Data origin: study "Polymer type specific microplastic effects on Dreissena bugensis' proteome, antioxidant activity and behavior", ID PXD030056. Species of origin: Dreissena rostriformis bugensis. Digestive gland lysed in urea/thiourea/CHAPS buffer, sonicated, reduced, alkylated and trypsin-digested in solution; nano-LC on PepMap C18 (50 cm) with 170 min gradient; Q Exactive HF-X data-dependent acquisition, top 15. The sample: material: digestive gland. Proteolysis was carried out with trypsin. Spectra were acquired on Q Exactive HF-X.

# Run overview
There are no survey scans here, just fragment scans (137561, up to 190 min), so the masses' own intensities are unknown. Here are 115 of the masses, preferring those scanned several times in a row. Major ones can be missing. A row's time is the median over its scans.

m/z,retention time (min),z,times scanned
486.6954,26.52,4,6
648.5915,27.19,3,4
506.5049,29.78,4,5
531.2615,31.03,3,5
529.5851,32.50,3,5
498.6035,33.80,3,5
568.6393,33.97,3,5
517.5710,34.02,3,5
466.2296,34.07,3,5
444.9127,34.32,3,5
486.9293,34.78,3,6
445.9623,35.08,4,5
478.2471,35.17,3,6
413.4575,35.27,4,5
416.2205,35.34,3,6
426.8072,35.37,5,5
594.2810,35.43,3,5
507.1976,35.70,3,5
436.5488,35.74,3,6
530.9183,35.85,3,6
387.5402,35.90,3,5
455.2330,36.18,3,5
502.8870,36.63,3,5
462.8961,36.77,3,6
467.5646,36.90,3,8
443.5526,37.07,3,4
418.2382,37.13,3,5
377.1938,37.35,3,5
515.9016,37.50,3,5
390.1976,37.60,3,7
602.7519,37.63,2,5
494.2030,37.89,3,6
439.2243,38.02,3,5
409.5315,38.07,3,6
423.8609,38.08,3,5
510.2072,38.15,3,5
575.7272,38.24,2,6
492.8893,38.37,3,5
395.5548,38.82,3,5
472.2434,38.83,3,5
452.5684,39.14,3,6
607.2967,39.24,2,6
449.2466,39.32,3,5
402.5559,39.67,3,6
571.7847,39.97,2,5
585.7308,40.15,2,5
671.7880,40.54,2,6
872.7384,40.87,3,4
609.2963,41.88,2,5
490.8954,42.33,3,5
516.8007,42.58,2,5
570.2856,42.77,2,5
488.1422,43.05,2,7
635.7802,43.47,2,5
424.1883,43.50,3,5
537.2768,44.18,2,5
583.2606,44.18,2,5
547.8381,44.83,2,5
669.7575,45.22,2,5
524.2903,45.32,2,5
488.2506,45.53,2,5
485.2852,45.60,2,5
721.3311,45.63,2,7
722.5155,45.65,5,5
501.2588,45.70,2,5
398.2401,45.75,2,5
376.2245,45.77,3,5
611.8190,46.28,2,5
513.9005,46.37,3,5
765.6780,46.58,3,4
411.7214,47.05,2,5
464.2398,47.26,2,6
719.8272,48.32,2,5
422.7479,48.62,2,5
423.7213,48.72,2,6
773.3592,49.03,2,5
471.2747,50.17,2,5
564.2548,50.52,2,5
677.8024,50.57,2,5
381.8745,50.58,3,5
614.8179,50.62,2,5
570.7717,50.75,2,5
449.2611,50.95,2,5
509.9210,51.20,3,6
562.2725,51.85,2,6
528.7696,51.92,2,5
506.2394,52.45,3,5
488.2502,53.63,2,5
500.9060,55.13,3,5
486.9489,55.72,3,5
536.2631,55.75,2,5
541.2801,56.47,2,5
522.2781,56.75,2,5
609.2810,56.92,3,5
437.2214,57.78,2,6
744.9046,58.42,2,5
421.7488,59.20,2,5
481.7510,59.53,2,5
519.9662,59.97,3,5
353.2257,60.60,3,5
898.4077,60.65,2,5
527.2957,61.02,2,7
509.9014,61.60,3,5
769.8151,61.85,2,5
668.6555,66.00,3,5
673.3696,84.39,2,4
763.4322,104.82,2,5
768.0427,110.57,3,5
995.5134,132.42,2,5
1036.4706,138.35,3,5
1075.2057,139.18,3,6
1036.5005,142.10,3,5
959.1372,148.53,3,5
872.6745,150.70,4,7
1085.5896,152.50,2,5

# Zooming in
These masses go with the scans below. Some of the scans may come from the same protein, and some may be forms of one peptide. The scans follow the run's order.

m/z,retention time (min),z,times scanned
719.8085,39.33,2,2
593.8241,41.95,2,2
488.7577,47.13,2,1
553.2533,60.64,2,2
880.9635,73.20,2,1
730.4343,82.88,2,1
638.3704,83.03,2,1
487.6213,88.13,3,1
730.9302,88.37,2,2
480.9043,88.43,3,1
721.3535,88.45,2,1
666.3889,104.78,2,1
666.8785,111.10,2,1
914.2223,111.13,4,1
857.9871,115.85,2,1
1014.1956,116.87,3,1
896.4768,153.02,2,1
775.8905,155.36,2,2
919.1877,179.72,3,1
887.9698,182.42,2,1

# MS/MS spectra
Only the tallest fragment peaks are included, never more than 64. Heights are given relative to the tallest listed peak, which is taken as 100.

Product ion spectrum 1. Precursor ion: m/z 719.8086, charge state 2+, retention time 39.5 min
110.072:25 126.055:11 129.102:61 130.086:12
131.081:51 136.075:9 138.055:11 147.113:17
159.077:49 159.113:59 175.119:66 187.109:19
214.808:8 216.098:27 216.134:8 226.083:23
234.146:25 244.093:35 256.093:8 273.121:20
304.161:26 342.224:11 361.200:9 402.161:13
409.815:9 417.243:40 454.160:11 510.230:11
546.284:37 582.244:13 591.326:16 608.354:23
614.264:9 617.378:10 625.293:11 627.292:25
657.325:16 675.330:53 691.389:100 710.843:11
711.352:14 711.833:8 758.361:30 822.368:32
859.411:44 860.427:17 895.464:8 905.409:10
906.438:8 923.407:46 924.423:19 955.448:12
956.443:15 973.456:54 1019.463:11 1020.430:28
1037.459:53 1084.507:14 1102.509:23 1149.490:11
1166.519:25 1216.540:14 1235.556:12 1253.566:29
Assignments:
- 175.119: y1
- 304.161: y2
- 417.243: y3
- 546.284: y4
- 675.330: y5
- 822.368: y6
- 923.407: y7
- 1037.459: y8
- 159.077: b2
- 273.121: b3
- 402.161: b4
- 657.325: y5-H2O
- 859.411: y7-CH4SO
- 905.409: y7-H2O
- 973.456: y8-CH4SO
- 1020.430: y8-NH3
- 510.230: y8-H2O++
- 1149.490: y9-NH3
- 1216.540: y10-CH4SO
- 256.093: b3-NH3
- 131.081: a2
Putative IDs:
  SANENTM(+15.99)EELER	almost certain
From: Trifunctional enzyme subunit alpha, mitochondrial (DPMN_081024, A0A9D3Y5B5, Dreissena polymorpha)

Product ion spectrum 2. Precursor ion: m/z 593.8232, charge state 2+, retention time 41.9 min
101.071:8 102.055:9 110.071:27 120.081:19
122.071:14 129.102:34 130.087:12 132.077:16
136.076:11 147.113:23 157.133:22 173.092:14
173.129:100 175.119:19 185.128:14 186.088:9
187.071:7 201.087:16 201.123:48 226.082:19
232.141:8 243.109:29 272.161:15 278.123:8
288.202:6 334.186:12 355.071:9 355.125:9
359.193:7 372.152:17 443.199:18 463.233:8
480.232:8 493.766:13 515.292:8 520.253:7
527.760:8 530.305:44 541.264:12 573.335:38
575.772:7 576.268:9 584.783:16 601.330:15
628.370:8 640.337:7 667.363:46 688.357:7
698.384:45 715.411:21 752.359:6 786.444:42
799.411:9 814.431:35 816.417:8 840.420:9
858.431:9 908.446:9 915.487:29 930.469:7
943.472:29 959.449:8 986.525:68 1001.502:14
Assignments:
- 147.113: y1
- 359.193: y3
- 515.292: y4
- 628.370: y5
- 715.411: y6
- 786.444: y7
- 915.487: y8
- 986.525: y9
- 493.766: y9++
- 201.123: b2
- 272.161: b3
- 129.102: y1-H2O
- 130.087: y1-NH3
- 698.384: y6-NH3
- 541.264: b6-H2O
- 173.129: a2
- 102.055: imm. E
Putative IDs:
  SIAEASIRPDK	almost certain
From: Trifunctional enzyme subunit alpha, mitochondrial (DPMN_081024, A0A9D3Y5B5, Dreissena polymorpha)

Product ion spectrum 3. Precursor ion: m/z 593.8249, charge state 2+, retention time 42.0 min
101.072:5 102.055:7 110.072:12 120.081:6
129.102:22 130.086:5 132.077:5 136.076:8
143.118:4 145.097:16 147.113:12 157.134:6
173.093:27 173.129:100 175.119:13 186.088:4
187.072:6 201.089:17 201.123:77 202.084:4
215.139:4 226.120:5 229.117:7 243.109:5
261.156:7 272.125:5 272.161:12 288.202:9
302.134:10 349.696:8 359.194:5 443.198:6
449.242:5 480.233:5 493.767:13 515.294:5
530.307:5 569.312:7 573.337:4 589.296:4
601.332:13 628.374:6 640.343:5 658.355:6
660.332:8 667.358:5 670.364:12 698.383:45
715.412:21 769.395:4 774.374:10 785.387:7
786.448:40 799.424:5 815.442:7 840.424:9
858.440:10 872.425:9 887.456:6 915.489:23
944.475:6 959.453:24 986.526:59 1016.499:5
The same precursor as scan 2 and at about the same time. Shared peaks include that scan's y3, y4, y5, y6, y7, y8, y9 and y9++.
Assignments:
- 147.113: y1
- 359.194: y3
- 515.294: y4
- 628.374: y5
- 715.412: y6
- 786.448: y7
- 915.489: y8
- 986.526: y9
- 493.767: y9++
- 201.123: b2
- 272.161: b3
- 129.102: y1-H2O
- 130.086: y1-NH3
- 698.383: y6-NH3
- 349.696: y6-NH3++
- 449.242: y8-H2O++
- 173.129: a2
- 173.093: internal AE-CO
- 201.089: internal AE
- 272.125: internal AEA
- 102.055: imm. E
Putative IDs:
  SIAEASIRPDK	almost certain
From: Trifunctional enzyme subunit alpha, mitochondrial (DPMN_081024, A0A9D3Y5B5, Dreissena polymorpha)

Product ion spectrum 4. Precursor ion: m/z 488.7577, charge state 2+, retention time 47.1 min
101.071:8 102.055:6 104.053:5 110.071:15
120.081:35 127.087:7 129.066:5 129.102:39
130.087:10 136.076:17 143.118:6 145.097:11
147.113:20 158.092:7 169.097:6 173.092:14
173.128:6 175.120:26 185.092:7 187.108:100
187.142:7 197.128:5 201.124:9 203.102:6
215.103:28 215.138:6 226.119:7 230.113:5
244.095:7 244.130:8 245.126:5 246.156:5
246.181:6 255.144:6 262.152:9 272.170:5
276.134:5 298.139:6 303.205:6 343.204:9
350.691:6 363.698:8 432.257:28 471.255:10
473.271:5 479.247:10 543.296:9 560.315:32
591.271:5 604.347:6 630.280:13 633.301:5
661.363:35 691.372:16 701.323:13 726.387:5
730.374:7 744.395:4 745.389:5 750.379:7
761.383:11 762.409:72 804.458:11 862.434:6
Assignments:
- 175.120: y1
- 262.152: y2
- 432.257: y4
- 560.315: y5
- 661.363: y6
- 762.409: y7
- 215.103: b2
- 158.092: y1-NH3
- 245.126: y2-NH3
- 744.395: y7-H2O
- 745.389: y7-NH3
- 298.139: b3-H2O
- 187.108: a2
- 173.128: internal VT-CO
- 185.092: internal TT-H2O
- 201.124: internal VT
- 203.102: internal TT
- 230.113: internal TQ
- 101.071: imm. Q
Putative IDs:
  DVTTQGLSR	almost certain
From: Trifunctional enzyme subunit alpha, mitochondrial (DPMN_081024, A0A9D3Y5B5, Dreissena polymorpha)

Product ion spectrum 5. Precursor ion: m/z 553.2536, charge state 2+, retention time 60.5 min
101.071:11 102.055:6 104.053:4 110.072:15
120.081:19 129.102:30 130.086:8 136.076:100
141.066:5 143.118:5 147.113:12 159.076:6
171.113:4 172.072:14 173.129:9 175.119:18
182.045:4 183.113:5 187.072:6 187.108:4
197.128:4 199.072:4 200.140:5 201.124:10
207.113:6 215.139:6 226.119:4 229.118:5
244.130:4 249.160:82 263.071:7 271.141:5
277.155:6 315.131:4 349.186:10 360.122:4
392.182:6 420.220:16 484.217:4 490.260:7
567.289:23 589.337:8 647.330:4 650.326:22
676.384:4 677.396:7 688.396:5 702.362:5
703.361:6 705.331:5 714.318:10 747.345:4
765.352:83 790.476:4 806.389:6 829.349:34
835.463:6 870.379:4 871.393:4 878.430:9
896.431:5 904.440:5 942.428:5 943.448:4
Assignments:
- 175.119: y1
- 349.186: y3
- 420.220: y4
- 567.289: y5
- 714.318: y6
- 829.349: y7
- 942.428: y8
- 277.155: b2
- 392.182: b3
- 650.326: y6-CH4SO
- 765.352: y7-CH4SO
- 249.160: a2
- 141.066: internal AS-H2O
- 159.076: internal AS
- 201.124: internal ID-CO
- 229.118: internal ID
- 263.071: internal DM(+15.99)
- 104.053: imm. M
- 120.081: imm. F
- 136.076: imm. Y
Putative IDs:
  YIDM(+15.99)FASSR	almost certain
From: Trifunctional enzyme subunit alpha, mitochondrial (DPMN_081024, A0A9D3Y5B5, Dreissena polymorpha)

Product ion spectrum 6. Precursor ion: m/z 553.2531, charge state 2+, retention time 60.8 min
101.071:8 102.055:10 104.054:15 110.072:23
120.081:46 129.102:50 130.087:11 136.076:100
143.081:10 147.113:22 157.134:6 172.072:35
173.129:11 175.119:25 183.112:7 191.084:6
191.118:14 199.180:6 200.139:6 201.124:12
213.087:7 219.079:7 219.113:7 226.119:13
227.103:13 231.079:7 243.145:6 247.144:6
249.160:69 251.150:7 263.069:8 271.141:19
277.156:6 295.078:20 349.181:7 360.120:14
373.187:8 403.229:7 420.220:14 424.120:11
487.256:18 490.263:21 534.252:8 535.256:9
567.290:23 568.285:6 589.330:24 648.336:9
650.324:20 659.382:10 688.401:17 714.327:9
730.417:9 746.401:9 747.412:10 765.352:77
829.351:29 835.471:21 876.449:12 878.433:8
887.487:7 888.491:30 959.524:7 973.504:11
Same precursor as scan 5 and at about the same time. Shared peaks include that scan's b2, y1, y3, y4, y5, y6 and y7.
Assignments:
- 175.119: y1
- 349.181: y3
- 420.220: y4
- 567.290: y5
- 714.327: y6
- 829.351: y7
- 277.156: b2
- 650.324: y6-CH4SO
- 765.352: y7-CH4SO
- 878.433: y8-CH4SO
- 249.160: a2
- 104.054: imm. M
- 120.081: imm. F
- 136.076: imm. Y
Putative IDs:
  YIDM(+15.99)FASSR	almost certain
From: Trifunctional enzyme subunit alpha, mitochondrial (DPMN_081024, A0A9D3Y5B5, Dreissena polymorpha)

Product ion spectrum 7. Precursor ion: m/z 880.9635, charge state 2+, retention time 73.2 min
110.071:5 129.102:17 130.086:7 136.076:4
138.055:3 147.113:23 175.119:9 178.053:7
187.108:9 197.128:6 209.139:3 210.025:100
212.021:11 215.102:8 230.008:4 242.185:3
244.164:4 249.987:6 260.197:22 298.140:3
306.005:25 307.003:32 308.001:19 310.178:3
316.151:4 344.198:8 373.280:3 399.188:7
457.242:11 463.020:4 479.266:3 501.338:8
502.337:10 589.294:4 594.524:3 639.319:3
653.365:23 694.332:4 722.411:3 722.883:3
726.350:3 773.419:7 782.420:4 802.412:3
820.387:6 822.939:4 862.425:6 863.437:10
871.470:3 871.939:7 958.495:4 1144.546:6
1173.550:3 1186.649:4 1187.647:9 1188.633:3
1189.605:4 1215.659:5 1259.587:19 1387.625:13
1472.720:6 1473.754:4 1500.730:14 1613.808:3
Assignments:
- 147.113: y1
- 260.197: y2
- 373.280: y3
- 501.338: y4
- 1215.659: y11
- 722.883: y13++
- 773.419: y14++
- 822.939: y15++
- 215.102: b2
- 316.151: b3
- 958.495: b9
- 1144.546: b11
- 1259.587: b12
- 1387.625: b13
- 694.332: b13++
- 1500.730: b14
- 1613.808: b15
- 129.102: y1-H2O
- 130.086: y1-NH3
- 242.185: y2-H2O
- 298.140: b3-H2O
- 399.188: b4-H2O
- 187.108: a2
- 871.470: p-H2O++
- 871.939: p-NH3++
- 502.337: y4 13C
Putative IDs:
  DVTTQGLSRGEDQIIK selected as M+1	almost certain
From: Trifunctional enzyme subunit alpha, mitochondrial (DPMN_081024, A0A9D3Y5B5, Dreissena polymorpha)

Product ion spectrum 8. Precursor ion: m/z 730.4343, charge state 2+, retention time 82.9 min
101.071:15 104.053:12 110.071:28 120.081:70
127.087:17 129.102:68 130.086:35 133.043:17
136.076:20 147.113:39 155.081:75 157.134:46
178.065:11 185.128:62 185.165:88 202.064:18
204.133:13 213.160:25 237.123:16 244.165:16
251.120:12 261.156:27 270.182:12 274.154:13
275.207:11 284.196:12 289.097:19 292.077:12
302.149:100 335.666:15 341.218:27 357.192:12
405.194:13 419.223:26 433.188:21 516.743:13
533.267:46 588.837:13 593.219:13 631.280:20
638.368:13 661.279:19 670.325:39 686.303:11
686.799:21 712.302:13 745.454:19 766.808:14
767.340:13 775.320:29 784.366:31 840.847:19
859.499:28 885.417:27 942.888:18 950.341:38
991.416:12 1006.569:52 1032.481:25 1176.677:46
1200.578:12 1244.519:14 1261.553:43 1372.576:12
Assignments:
- 147.113: y1
- 275.207: y2
- 745.454: y7
- 859.499: y8
- 1006.569: y9
- 1176.677: y11
- 588.837: y11++
- 638.368: y12++
- 185.128: b2
- 284.196: b3
- 341.218: b4
- 129.102: y1-H2O
- 130.086: y1-NH3
- 157.134: a2
- 270.182: internal LVG
- 101.071: imm. Q
- 120.081: imm. F
Putative IDs:
  ALVGLFNGQTALKK	almost certain
From: Trifunctional enzyme subunit alpha, mitochondrial (DPMN_081024, A0A9D3Y5B5, Dreissena polymorpha)

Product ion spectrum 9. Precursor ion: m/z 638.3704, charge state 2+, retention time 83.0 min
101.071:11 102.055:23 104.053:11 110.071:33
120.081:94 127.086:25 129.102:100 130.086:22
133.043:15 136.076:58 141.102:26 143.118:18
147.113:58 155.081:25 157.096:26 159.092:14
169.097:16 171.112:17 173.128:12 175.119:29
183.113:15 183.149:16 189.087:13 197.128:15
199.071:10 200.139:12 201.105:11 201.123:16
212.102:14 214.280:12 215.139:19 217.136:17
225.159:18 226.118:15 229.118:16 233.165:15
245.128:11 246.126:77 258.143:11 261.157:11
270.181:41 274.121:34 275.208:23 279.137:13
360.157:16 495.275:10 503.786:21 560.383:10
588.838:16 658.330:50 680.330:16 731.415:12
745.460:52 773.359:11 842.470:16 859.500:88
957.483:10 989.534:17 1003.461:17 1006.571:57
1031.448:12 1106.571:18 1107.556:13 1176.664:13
Compared with scan 8, this peptide measures about 184.13 Da lighter. The peaks in common include scan 8's y1, y2, y7, y8, y9, y11 and y11++. Shifted by that mass: scan 8's b4 to 157.096 (b2 here).
Assignments:
- 147.113: y1
- 275.208: y2
- 560.383: y5
- 745.460: y7
- 859.500: y8
- 1006.571: y9
- 503.786: y9++
- 1176.664: y11
- 588.838: y11++
- 157.096: b2
- 270.181: b3
- 130.086: y1-NH3
- 842.470: y8-NH3
- 989.534: y9-NH3
- 495.275: y9-NH3++
- 129.102: a2
- 143.118: internal GL-CO
- 171.112: internal GL
- 233.165: internal LF-CO
- 261.157: internal LF
- 101.071: imm. Q
- 120.081: imm. F
Putative IDs:
  VGLFNGQTALKK	almost certain
From: Trifunctional enzyme subunit alpha, mitochondrial (DPMN_081024, A0A9D3Y5B5, Dreissena polymorpha)

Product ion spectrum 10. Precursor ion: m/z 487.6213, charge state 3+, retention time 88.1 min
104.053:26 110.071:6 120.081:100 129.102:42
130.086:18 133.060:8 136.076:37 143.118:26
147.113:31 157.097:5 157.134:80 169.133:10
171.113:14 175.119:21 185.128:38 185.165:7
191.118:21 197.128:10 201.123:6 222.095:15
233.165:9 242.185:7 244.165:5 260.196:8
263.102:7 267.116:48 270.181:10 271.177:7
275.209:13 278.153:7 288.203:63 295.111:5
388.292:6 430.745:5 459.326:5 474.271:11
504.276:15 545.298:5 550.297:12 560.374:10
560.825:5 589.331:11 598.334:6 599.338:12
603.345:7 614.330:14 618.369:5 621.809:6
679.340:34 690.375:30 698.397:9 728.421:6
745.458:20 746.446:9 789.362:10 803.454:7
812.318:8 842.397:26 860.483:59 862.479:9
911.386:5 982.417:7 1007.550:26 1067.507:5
Relative to scan 8, this peptide measures about 0.99 Da heavier. The peaks in common include scan 8's b2, y1, y2 and y7. Shifted by that mass, divided by the ion's charge: that scan's y8 to 860.483, y9 to 1007.550, y11++ to 589.331.
Assignments:
- 147.113: y1
- 275.209: y2
- 388.292: y3
- 459.326: y4
- 560.374: y5
- 745.458: y7
- 860.483: y8
- 430.745: y8++
- 1007.550: y9
- 504.276: y9++
- 560.825: y10++
- 589.331: y11++
- 185.128: b2
- 129.102: y1-H2O
- 130.086: y1-NH3
- 728.421: y7-NH3
- 157.134: a2
- 143.118: internal GL-CO
- 157.097: internal VG
- 171.113: internal GL
- 242.185: internal LK
- 263.102: internal FN(+0.98)
- 270.181: internal LVG
- 120.081: imm. F
Putative IDs:
  ALVGLFN(+0.98)GQTALKK	almost certain
From: Trifunctional enzyme subunit alpha, mitochondrial (DPMN_081024, A0A9D3Y5B5, Dreissena polymorpha)

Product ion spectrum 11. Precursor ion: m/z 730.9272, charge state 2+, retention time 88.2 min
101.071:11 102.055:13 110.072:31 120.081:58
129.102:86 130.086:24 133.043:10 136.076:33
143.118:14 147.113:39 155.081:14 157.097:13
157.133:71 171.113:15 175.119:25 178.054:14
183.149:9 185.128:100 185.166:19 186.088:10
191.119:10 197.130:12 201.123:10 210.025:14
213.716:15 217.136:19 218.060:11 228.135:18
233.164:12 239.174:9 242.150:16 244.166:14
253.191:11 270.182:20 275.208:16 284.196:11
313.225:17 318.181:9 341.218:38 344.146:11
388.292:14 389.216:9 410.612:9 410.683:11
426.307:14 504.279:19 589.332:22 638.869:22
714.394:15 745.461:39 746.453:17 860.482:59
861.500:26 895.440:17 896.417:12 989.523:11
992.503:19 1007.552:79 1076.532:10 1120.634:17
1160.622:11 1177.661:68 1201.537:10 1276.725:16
The same neutral mass as scan 10, at another charge and at about the same time. Recurring here: scan 10's y1, y2, y3, y7, y8, y9, y9++ and y11++.
Assignments:
- 147.113: y1
- 275.208: y2
- 388.292: y3
- 745.461: y7
- 860.482: y8
- 1007.552: y9
- 504.279: y9++
- 1120.634: y10
- 1177.661: y11
- 589.332: y11++
- 1276.725: y12
- 638.869: y12++
- 185.128: b2
- 284.196: b3
- 341.218: b4
- 129.102: y1-H2O
- 130.086: y1-NH3
- 1160.622: y11-NH3
- 157.133: a2
- 313.225: a4
- 143.118: internal GL-CO
- 157.097: internal VG
- 171.113: internal GL
- 186.088: internal GQ
- 270.182: internal LVG
- 318.181: internal GLF
- 101.071: imm. Q
- 120.081: imm. F
Putative IDs:
  ALVGLFN(+0.98)GQTALKK	almost certain
From: Trifunctional enzyme subunit alpha, mitochondrial (DPMN_081024, A0A9D3Y5B5, Dreissena polymorpha)

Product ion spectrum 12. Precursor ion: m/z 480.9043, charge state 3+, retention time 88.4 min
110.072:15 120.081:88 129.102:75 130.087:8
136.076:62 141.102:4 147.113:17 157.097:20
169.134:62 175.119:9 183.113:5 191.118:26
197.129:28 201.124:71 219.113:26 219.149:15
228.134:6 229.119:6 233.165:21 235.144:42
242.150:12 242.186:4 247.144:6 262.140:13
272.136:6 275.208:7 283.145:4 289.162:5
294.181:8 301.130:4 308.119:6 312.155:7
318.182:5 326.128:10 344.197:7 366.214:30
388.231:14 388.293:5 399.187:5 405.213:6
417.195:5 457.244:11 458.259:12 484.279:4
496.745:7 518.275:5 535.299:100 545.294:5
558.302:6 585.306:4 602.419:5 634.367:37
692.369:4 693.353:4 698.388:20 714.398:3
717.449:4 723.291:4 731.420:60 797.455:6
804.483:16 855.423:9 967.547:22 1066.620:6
Assignments:
- 147.113: y1
- 262.140: y2
- 458.259: y4
- 545.294: y5
- 855.423: y7
- 496.745: y8++
- 318.182: b3
- 129.102: y1-H2O
- 130.087: y1-NH3
- 233.165: a2
- 312.155: internal PVD
- 326.128: internal GMH
- 399.187: internal SPVD
- 110.072: imm. H
- 120.081: imm. F
- 136.076: imm. Y
Putative IDs:
  FIGMHYFSPVDK	almost certain
From: Trifunctional enzyme subunit alpha, mitochondrial (DPMN_081024, A0A9D3Y5B5, Dreissena polymorpha)
Likely co-fragmented peptide: GVAFVYSDTLLKK/3 at m/z 480.94, with b2 157.097, b3 228.134, y2 275.208, y3 388.293, y6 717.449, y7 804.483, y8 967.547, y9 1066.620

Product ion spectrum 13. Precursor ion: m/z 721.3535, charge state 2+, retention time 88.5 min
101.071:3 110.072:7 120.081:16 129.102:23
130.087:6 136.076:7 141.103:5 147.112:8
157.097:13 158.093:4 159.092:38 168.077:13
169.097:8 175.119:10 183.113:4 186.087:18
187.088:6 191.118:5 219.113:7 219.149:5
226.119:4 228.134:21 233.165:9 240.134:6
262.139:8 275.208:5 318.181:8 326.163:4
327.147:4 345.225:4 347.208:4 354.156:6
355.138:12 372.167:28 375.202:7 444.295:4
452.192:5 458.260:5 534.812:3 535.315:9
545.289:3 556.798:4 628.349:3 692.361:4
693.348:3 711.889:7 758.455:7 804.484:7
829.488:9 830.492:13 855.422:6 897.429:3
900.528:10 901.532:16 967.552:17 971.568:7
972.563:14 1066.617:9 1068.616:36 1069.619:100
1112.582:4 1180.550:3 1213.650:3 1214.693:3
Assignments:
- 147.112: y1
- 262.139: y2
- 458.260: y4
- 545.289: y5
- 692.361: y6
- 855.422: y7
- 1180.550: y10
- 318.181: b3
- 129.102: y1-H2O
- 130.087: y1-NH3
- 233.165: a2
- 110.072: imm. H
- 120.081: imm. F
- 136.076: imm. Y
Putative IDs:
  FIGMHYFSPVDK selected as M+1	highly likely
From: Trifunctional enzyme subunit alpha, mitochondrial (DPMN_081024, A0A9D3Y5B5, Dreissena polymorpha)

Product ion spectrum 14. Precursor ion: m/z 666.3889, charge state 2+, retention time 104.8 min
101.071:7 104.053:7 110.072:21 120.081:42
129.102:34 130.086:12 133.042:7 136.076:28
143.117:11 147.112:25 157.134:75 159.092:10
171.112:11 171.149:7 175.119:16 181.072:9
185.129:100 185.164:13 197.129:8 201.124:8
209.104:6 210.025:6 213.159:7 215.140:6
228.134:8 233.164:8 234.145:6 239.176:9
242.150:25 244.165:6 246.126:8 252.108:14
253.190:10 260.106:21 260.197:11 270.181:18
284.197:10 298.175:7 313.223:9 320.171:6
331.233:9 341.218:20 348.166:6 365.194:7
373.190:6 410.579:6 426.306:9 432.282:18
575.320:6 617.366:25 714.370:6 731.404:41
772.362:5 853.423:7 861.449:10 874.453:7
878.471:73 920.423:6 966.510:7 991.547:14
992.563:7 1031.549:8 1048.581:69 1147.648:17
Against scan 8, the neutral mass is about 128.09 Da lighter. The peaks in common include that scan's b2, b3, b4 and y1. Moved by the same mass: scan 8's y7 to 617.366 (y6 here), y8 to 731.404 (y7 here), y9 to 878.471 (y8 here), y11 to 1048.581 (y10 here).
Assignments:
- 147.112: y1
- 260.197: y2
- 331.233: y3
- 432.282: y4
- 617.366: y6
- 731.404: y7
- 878.471: y8
- 991.547: y9
- 1048.581: y10
- 1147.648: y11
- 185.129: b2
- 284.197: b3
- 341.218: b4
- 129.102: y1-H2O
- 130.086: y1-NH3
- 313.223: y3-H2O
- 861.449: y8-NH3
- 1031.549: y10-NH3
- 157.134: a2
- 143.117: internal GL-CO
- 171.112: internal GL
- 185.164: internal LV-CO
- 213.159: internal LV
- 270.181: internal LVG
- 101.071: imm. Q
- 120.081: imm. F
Putative IDs:
  ALVGLFNGQTALK	almost certain
From: Trifunctional enzyme subunit alpha, mitochondrial (DPMN_081024, A0A9D3Y5B5, Dreissena polymorpha)

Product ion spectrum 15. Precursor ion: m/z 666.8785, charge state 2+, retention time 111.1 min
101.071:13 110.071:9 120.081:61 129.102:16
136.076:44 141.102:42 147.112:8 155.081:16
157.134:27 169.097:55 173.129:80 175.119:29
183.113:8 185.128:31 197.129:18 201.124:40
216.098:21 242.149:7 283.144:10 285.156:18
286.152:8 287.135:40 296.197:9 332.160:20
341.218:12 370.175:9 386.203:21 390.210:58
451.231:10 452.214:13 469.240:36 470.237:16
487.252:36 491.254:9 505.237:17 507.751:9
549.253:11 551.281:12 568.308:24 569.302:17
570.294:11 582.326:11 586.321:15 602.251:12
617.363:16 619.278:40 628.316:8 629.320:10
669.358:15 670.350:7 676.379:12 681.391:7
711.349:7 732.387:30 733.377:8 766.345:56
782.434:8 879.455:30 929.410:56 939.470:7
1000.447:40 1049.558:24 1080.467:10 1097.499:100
Compared with scan 14, the neutral mass is about 0.98 Da heavier. The peaks in common include scan 14's b2, b4, y1 and y6. Shifted by that mass: scan 14's y7 to 732.387, y8 to 879.455, y10 to 1049.558.
Assignments:
- 147.112: y1
- 617.363: y6
- 732.387: y7
- 879.455: y8
- 1049.558: y10
- 185.128: b2
- 341.218: b4
- 129.102: y1-H2O
- 157.134: a2
- 101.071: imm. Q
- 120.081: imm. F
Putative IDs:
  ALVGLFN(+0.98)GQTALK	highly likely
From: Trifunctional enzyme subunit alpha, mitochondrial (DPMN_081024, A0A9D3Y5B5, Dreissena polymorpha)

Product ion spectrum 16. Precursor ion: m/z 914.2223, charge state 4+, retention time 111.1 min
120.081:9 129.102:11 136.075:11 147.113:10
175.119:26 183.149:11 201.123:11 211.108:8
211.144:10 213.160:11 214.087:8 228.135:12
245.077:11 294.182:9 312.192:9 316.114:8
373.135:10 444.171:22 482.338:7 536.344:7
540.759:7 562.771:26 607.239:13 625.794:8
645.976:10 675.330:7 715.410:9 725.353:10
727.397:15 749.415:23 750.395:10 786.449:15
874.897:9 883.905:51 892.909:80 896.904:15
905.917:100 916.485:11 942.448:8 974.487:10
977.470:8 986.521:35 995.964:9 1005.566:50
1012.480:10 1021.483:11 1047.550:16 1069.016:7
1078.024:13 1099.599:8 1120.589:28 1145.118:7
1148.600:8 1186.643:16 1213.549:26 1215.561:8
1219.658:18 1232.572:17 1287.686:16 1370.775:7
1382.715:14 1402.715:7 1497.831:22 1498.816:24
Assignments:
- 147.113: y1
- 715.410: y6
- 786.449: y7
- 986.521: y9
- 1099.599: y10
- 1186.643: y11
- 1287.686: y12
- 1497.831: y14
- 749.415: y14++
- 1145.118: y22++
- 727.397: b6
- 625.794: b10++
- 942.448: b16++
- 1021.483: b18++
- 1078.024: b19++
- 129.102: y1-H2O
- 211.108: b2-H2O
- 1232.572: b10-H2O
- 1012.480: b18-H2O++
- 1069.016: b19-H2O++
- 201.123: a2
- 294.182: internal PIT-H2O
- 312.192: internal PIT
- 120.081: imm. F
Putative IDs:
  EVEQKIPEHC(+57.02)IFASNTSALPITSIAEASIRPDK selected as M+2	highly likely
From: Trifunctional enzyme subunit alpha, mitochondrial (DPMN_081024, A0A9D3Y5B5, Dreissena polymorpha)

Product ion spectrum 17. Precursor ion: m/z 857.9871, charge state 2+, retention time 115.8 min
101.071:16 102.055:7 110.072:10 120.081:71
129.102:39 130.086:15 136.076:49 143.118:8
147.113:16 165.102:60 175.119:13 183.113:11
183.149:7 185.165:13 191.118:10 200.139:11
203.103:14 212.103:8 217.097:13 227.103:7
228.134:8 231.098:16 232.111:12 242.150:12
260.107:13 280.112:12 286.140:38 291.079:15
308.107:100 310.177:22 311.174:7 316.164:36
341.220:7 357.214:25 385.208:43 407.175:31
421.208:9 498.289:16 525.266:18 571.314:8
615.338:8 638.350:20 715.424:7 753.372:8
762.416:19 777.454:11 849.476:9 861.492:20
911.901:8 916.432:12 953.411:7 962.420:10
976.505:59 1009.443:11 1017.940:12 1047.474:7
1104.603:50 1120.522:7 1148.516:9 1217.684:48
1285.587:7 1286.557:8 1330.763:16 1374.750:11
Assignments:
- 175.119: y1
- 762.416: y7
- 976.505: y9
- 1104.603: y10
- 1217.684: y11
- 1330.763: y12
- 715.424: y13++
- 286.140: b3
- 385.208: b4
- 498.289: b5
- 143.118: a2
- 357.214: a4
- 849.476: p-NH3++
- 101.071: imm. Q
Putative IDs:
  GIDVILKDVTTQGLSR	almost certain
From: Trifunctional enzyme subunit alpha, mitochondrial (DPMN_081024, A0A9D3Y5B5, Dreissena polymorpha)

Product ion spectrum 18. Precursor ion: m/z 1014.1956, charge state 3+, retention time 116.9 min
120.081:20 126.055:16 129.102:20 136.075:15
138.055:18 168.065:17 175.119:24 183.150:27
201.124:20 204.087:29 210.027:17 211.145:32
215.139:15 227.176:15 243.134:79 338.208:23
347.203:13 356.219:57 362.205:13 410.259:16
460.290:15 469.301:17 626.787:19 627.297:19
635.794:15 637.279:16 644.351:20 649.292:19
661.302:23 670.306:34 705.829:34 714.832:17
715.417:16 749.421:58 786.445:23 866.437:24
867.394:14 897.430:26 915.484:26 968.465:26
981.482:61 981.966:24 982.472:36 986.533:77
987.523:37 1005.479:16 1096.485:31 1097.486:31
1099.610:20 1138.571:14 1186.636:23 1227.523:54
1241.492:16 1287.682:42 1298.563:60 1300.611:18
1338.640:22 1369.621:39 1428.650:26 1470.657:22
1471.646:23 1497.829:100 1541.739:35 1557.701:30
Assignments:
- 715.417: y6
- 786.445: y7
- 915.484: y8
- 986.533: y9
- 1099.610: y10
- 1186.636: y11
- 1287.682: y12
- 644.351: y12++
- 1497.829: y14
- 749.421: y14++
- 211.145: b2
- 637.279: b5
- 897.430: b7
- 968.465: b8
- 635.794: b11++
- 1428.650: b13
- 714.832: b13++
- 1541.739: b14
- 129.102: y1-H2O
- 626.787: b11-H2O++
- 627.297: b11-NH3++
- 670.306: b12-H2O++
- 705.829: b13-H2O++
- 183.150: a2
- 201.124: internal SI
- 215.139: internal IT
- 120.081: imm. F
Putative IDs:
  IPEHC(+57.02)IFASNTSALPITSIAEASIRPDK selected as M+2	almost certain
From: Trifunctional enzyme subunit alpha, mitochondrial (DPMN_081024, A0A9D3Y5B5, Dreissena polymorpha)

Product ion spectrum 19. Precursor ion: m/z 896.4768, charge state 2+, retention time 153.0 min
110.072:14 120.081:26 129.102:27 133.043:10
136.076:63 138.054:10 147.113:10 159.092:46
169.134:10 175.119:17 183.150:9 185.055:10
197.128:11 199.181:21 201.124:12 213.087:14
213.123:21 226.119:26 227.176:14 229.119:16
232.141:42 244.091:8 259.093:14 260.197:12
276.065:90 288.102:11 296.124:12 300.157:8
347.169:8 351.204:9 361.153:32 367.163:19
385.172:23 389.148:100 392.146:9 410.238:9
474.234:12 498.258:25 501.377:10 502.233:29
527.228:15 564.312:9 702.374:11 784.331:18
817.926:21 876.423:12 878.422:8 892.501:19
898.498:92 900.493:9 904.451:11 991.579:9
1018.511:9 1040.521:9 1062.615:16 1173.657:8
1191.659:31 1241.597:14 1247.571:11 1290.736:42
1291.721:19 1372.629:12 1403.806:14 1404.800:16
Assignments:
- 147.113: y1
- 260.197: y2
- 501.377: y4
- 892.501: y7
- 991.579: y8
- 1062.615: y9
- 1191.659: y10
- 1290.736: y11
- 1403.806: y12
- 276.065: b2
- 389.148: b3
- 502.233: b4
- 129.102: y1-H2O
- 1173.657: y10-H2O
- 133.043: a1
- 361.153: a3
- 474.234: a4
- 300.157: internal VEA
- 392.146: internal FED
- 120.081: imm. F
- 1404.800: y12 13C
Putative IDs:
  C(+57.02)DIIVEAVFEDLKLK	almost certain
From: Trifunctional enzyme subunit alpha, mitochondrial (DPMN_081024, A0A9D3Y5B5, Dreissena polymorpha)

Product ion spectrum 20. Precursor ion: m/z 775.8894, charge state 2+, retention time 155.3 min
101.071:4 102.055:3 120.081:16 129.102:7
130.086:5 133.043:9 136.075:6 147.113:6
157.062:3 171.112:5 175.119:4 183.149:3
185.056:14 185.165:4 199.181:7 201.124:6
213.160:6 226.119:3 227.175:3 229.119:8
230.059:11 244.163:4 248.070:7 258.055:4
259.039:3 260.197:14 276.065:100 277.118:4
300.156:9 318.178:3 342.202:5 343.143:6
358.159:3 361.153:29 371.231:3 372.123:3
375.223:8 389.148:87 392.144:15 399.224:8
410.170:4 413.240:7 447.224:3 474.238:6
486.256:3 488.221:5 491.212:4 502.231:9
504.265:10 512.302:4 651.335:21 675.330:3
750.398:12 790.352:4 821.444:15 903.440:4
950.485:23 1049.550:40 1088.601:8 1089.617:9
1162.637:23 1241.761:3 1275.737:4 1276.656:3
Relative to scan 19, the neutral mass is about 241.17 Da lighter. The peaks in common include scan 19's b2, b3, b4, y1 and y2. Moved by the same mass: that scan's y7 to 651.335 (y5 here), y8 to 750.398 (y6 here), y9 to 821.444 (y7 here), y10 to 950.485 (y8 here), y11 to 1049.550 (y9 here).
Assignments:
- 147.113: y1
- 260.197: y2
- 375.223: y3
- 504.265: y4
- 651.335: y5
- 750.398: y6
- 821.444: y7
- 950.485: y8
- 1049.550: y9
- 1162.637: y10
- 276.065: b2
- 389.148: b3
- 502.231: b4
- 129.102: y1-H2O
- 130.086: y1-NH3
- 486.256: y4-H2O
- 258.055: b2-H2O
- 133.043: a1
- 248.070: a2
- 361.153: a3
- 474.238: a4
- 171.112: internal AV
- 185.165: internal IV-CO
- 199.181: internal II-CO
- 201.124: internal DI-CO
- 213.160: internal IV
- 227.175: internal II
- 229.119: internal DI
- 277.118: internal FE
- 300.156: internal VEA
- 342.202: internal DII
- 358.159: internal EDL
- 392.144: internal FED
- 399.224: internal VEAV
- 413.240: internal IVEA
- 447.224: internal EAVF
- 491.212: internal VFED
- 102.055: imm. E
- 120.081: imm. F
Putative IDs:
  C(+57.02)DIIVEAVFEDLK	almost certain
From: Trifunctional enzyme subunit alpha, mitochondrial (DPMN_081024, A0A9D3Y5B5, Dreissena polymorpha)

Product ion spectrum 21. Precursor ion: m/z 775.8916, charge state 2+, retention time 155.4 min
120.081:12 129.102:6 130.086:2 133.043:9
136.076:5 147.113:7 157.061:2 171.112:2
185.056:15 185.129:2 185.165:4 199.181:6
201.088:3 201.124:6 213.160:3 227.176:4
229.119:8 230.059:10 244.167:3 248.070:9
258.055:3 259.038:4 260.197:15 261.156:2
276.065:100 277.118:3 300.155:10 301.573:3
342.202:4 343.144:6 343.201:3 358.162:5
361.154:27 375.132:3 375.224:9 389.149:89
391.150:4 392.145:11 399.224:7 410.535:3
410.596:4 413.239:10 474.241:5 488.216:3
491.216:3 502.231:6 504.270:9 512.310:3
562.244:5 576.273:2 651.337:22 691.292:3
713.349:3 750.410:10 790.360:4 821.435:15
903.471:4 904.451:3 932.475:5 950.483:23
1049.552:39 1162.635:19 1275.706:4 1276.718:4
Same precursor as scan 20 and at about the same time. The peaks in common include that scan's y3, y4, y5, y6, y7, y8, y9 and y10.
Assignments:
- 147.113: y1
- 260.197: y2
- 375.224: y3
- 504.270: y4
- 651.337: y5
- 750.410: y6
- 821.435: y7
- 950.483: y8
- 1049.552: y9
- 1162.635: y10
- 276.065: b2
- 389.149: b3
- 502.231: b4
- 129.102: y1-H2O
- 130.086: y1-NH3
- 932.475: y8-H2O
- 258.055: b2-H2O
- 133.043: a1
- 248.070: a2
- 361.154: a3
- 474.241: a4
- 171.112: internal AV
- 185.165: internal IV-CO
- 199.181: internal II-CO
- 201.088: internal EA
- 201.124: internal DI-CO
- 213.160: internal IV
- 227.176: internal II
- 229.119: internal DI
- 277.118: internal FE
- 300.155: internal VEA
- 342.202: internal DII
- 358.162: internal EDL
- 392.145: internal FED
- 399.224: internal VEAV
- 413.239: internal IVEA
- 491.216: internal VFED
- 120.081: imm. F
Putative IDs:
  C(+57.02)DIIVEAVFEDLK	almost certain
From: Trifunctional enzyme subunit alpha, mitochondrial (DPMN_081024, A0A9D3Y5B5, Dreissena polymorpha)

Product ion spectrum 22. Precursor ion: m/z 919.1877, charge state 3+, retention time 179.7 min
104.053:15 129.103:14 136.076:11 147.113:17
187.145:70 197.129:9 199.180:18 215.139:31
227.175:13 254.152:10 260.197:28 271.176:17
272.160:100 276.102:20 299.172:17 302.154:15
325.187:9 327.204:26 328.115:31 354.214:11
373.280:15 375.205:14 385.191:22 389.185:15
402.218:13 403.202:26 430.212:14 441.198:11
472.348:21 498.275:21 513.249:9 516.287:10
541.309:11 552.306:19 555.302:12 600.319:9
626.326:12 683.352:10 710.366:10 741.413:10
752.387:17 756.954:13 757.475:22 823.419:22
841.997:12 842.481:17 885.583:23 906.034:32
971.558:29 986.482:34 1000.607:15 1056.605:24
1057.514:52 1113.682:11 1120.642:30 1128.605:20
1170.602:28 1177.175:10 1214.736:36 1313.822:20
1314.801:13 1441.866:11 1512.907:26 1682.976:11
Assignments: no assignments
Putative IDs: unassigned

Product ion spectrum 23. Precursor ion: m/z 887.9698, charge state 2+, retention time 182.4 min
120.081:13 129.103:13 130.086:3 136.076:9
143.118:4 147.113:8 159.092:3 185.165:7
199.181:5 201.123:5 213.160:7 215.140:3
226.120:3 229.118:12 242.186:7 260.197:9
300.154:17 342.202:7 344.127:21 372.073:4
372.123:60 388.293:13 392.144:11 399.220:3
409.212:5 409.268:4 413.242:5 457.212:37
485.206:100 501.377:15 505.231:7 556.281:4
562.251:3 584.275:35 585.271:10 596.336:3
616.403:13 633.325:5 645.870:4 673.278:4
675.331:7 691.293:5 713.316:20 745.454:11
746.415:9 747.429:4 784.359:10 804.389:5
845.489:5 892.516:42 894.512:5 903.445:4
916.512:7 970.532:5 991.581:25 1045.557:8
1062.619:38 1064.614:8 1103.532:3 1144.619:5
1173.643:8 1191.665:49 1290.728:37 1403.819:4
Against scan 19, the neutral mass is about 17.01 Da lighter. The peaks in common include scan 19's y2, y4, y7, y8, y9, y10, y11 and y12. Shifted by that mass: that scan's b4 to 485.206.
Assignments:
- 147.113: y1
- 260.197: y2
- 388.293: y3
- 501.377: y4
- 616.403: y5
- 745.454: y6
- 892.516: y7
- 991.581: y8
- 1062.619: y9
- 1191.665: y10
- 596.336: y10++
- 1290.728: y11
- 645.870: y11++
- 1403.819: y12
- 372.123: b3
- 485.206: b4
- 584.275: b5
- 713.316: b6
- 784.359: b7
- 129.103: y1-H2O
- 130.086: y1-NH3
- 242.186: y2-H2O
- 1173.643: y10-H2O
- 344.127: a3
- 457.212: a4
- 556.281: a5
- 185.165: internal IV-CO
- 201.123: internal DI-CO
- 213.160: internal IV
- 229.118: internal DI
- 300.154: internal VEA
- 342.202: internal DII
- 392.144: internal FED
- 413.242: internal IVEA
- 505.231: internal FEDL
- 120.081: imm. F
Putative IDs:
  C(+39.99)DIIVEAVFEDLKLK	more likely than not
From: Trifunctional enzyme subunit alpha, mitochondrial (DPMN_081024, A0A9D3Y5B5, Dreissena polymorpha), if the peptide is right

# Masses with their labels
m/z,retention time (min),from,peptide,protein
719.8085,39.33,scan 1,SANENTM(+15.99)EELER,"Trifunctional enzyme subunit alpha, mitochondrial (A0A9D3Y5B5)"
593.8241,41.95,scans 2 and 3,SIAEASIRPDK,"Trifunctional enzyme subunit alpha, mitochondrial (A0A9D3Y5B5)"
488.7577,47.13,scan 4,DVTTQGLSR,"Trifunctional enzyme subunit alpha, mitochondrial (A0A9D3Y5B5)"
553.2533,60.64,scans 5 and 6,YIDM(+15.99)FASSR,"Trifunctional enzyme subunit alpha, mitochondrial (A0A9D3Y5B5)"
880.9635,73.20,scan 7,DVTTQGLSRGEDQIIK selected as M+1,"Trifunctional enzyme subunit alpha, mitochondrial (A0A9D3Y5B5)"
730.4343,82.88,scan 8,ALVGLFNGQTALKK,"Trifunctional enzyme subunit alpha, mitochondrial (A0A9D3Y5B5)"
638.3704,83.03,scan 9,VGLFNGQTALKK,"Trifunctional enzyme subunit alpha, mitochondrial (A0A9D3Y5B5)"
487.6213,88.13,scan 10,ALVGLFN(+0.98)GQTALKK,"Trifunctional enzyme subunit alpha, mitochondrial (A0A9D3Y5B5)"
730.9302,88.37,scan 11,ALVGLFN(+0.98)GQTALKK,"Trifunctional enzyme subunit alpha, mitochondrial (A0A9D3Y5B5)"
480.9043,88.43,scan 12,FIGMHYFSPVDK,"Trifunctional enzyme subunit alpha, mitochondrial (A0A9D3Y5B5)"
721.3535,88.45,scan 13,FIGMHYFSPVDK selected as M+1,"Trifunctional enzyme subunit alpha, mitochondrial (A0A9D3Y5B5)"
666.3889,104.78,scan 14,ALVGLFNGQTALK,"Trifunctional enzyme subunit alpha, mitochondrial (A0A9D3Y5B5)"
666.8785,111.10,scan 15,ALVGLFN(+0.98)GQTALK,"Trifunctional enzyme subunit alpha, mitochondrial (A0A9D3Y5B5)"
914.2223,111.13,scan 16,EVEQKIPEHC(+57.02)IFASNTSALPITSIAEASIRPDK selected as M+2,"Trifunctional enzyme subunit alpha, mitochondrial (A0A9D3Y5B5)"
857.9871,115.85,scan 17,GIDVILKDVTTQGLSR,"Trifunctional enzyme subunit alpha, mitochondrial (A0A9D3Y5B5)"
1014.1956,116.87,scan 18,IPEHC(+57.02)IFASNTSALPITSIAEASIRPDK selected as M+2,"Trifunctional enzyme subunit alpha, mitochondrial (A0A9D3Y5B5)"
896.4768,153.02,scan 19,C(+57.02)DIIVEAVFEDLKLK,"Trifunctional enzyme subunit alpha, mitochondrial (A0A9D3Y5B5)"
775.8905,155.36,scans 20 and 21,C(+57.02)DIIVEAVFEDLK,"Trifunctional enzyme subunit alpha, mitochondrial (A0A9D3Y5B5)"
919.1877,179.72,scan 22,unknown,-
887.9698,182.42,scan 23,C(+39.99)DIIVEAVFEDLKLK (uncertain),"Trifunctional enzyme subunit alpha, mitochondrial (A0A9D3Y5B5), if the peptide is right"

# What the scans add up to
- Scans 1, 2, 3, 4, 5, 6, 7, 8, 9, 10, 11, 12, 13, 14, 15, 16, 17, 18, 19, 20 and 21: 14 peptides of Trifunctional enzyme subunit alpha, mitochondrial (DPMN_081024, A0A9D3Y5B5, Dreissena polymorpha). These scans cover residues 234-245, 272-280, 342-355, 388-410, 445-459 and 465-509 of its 767 residues. Scan 23 may belong here too.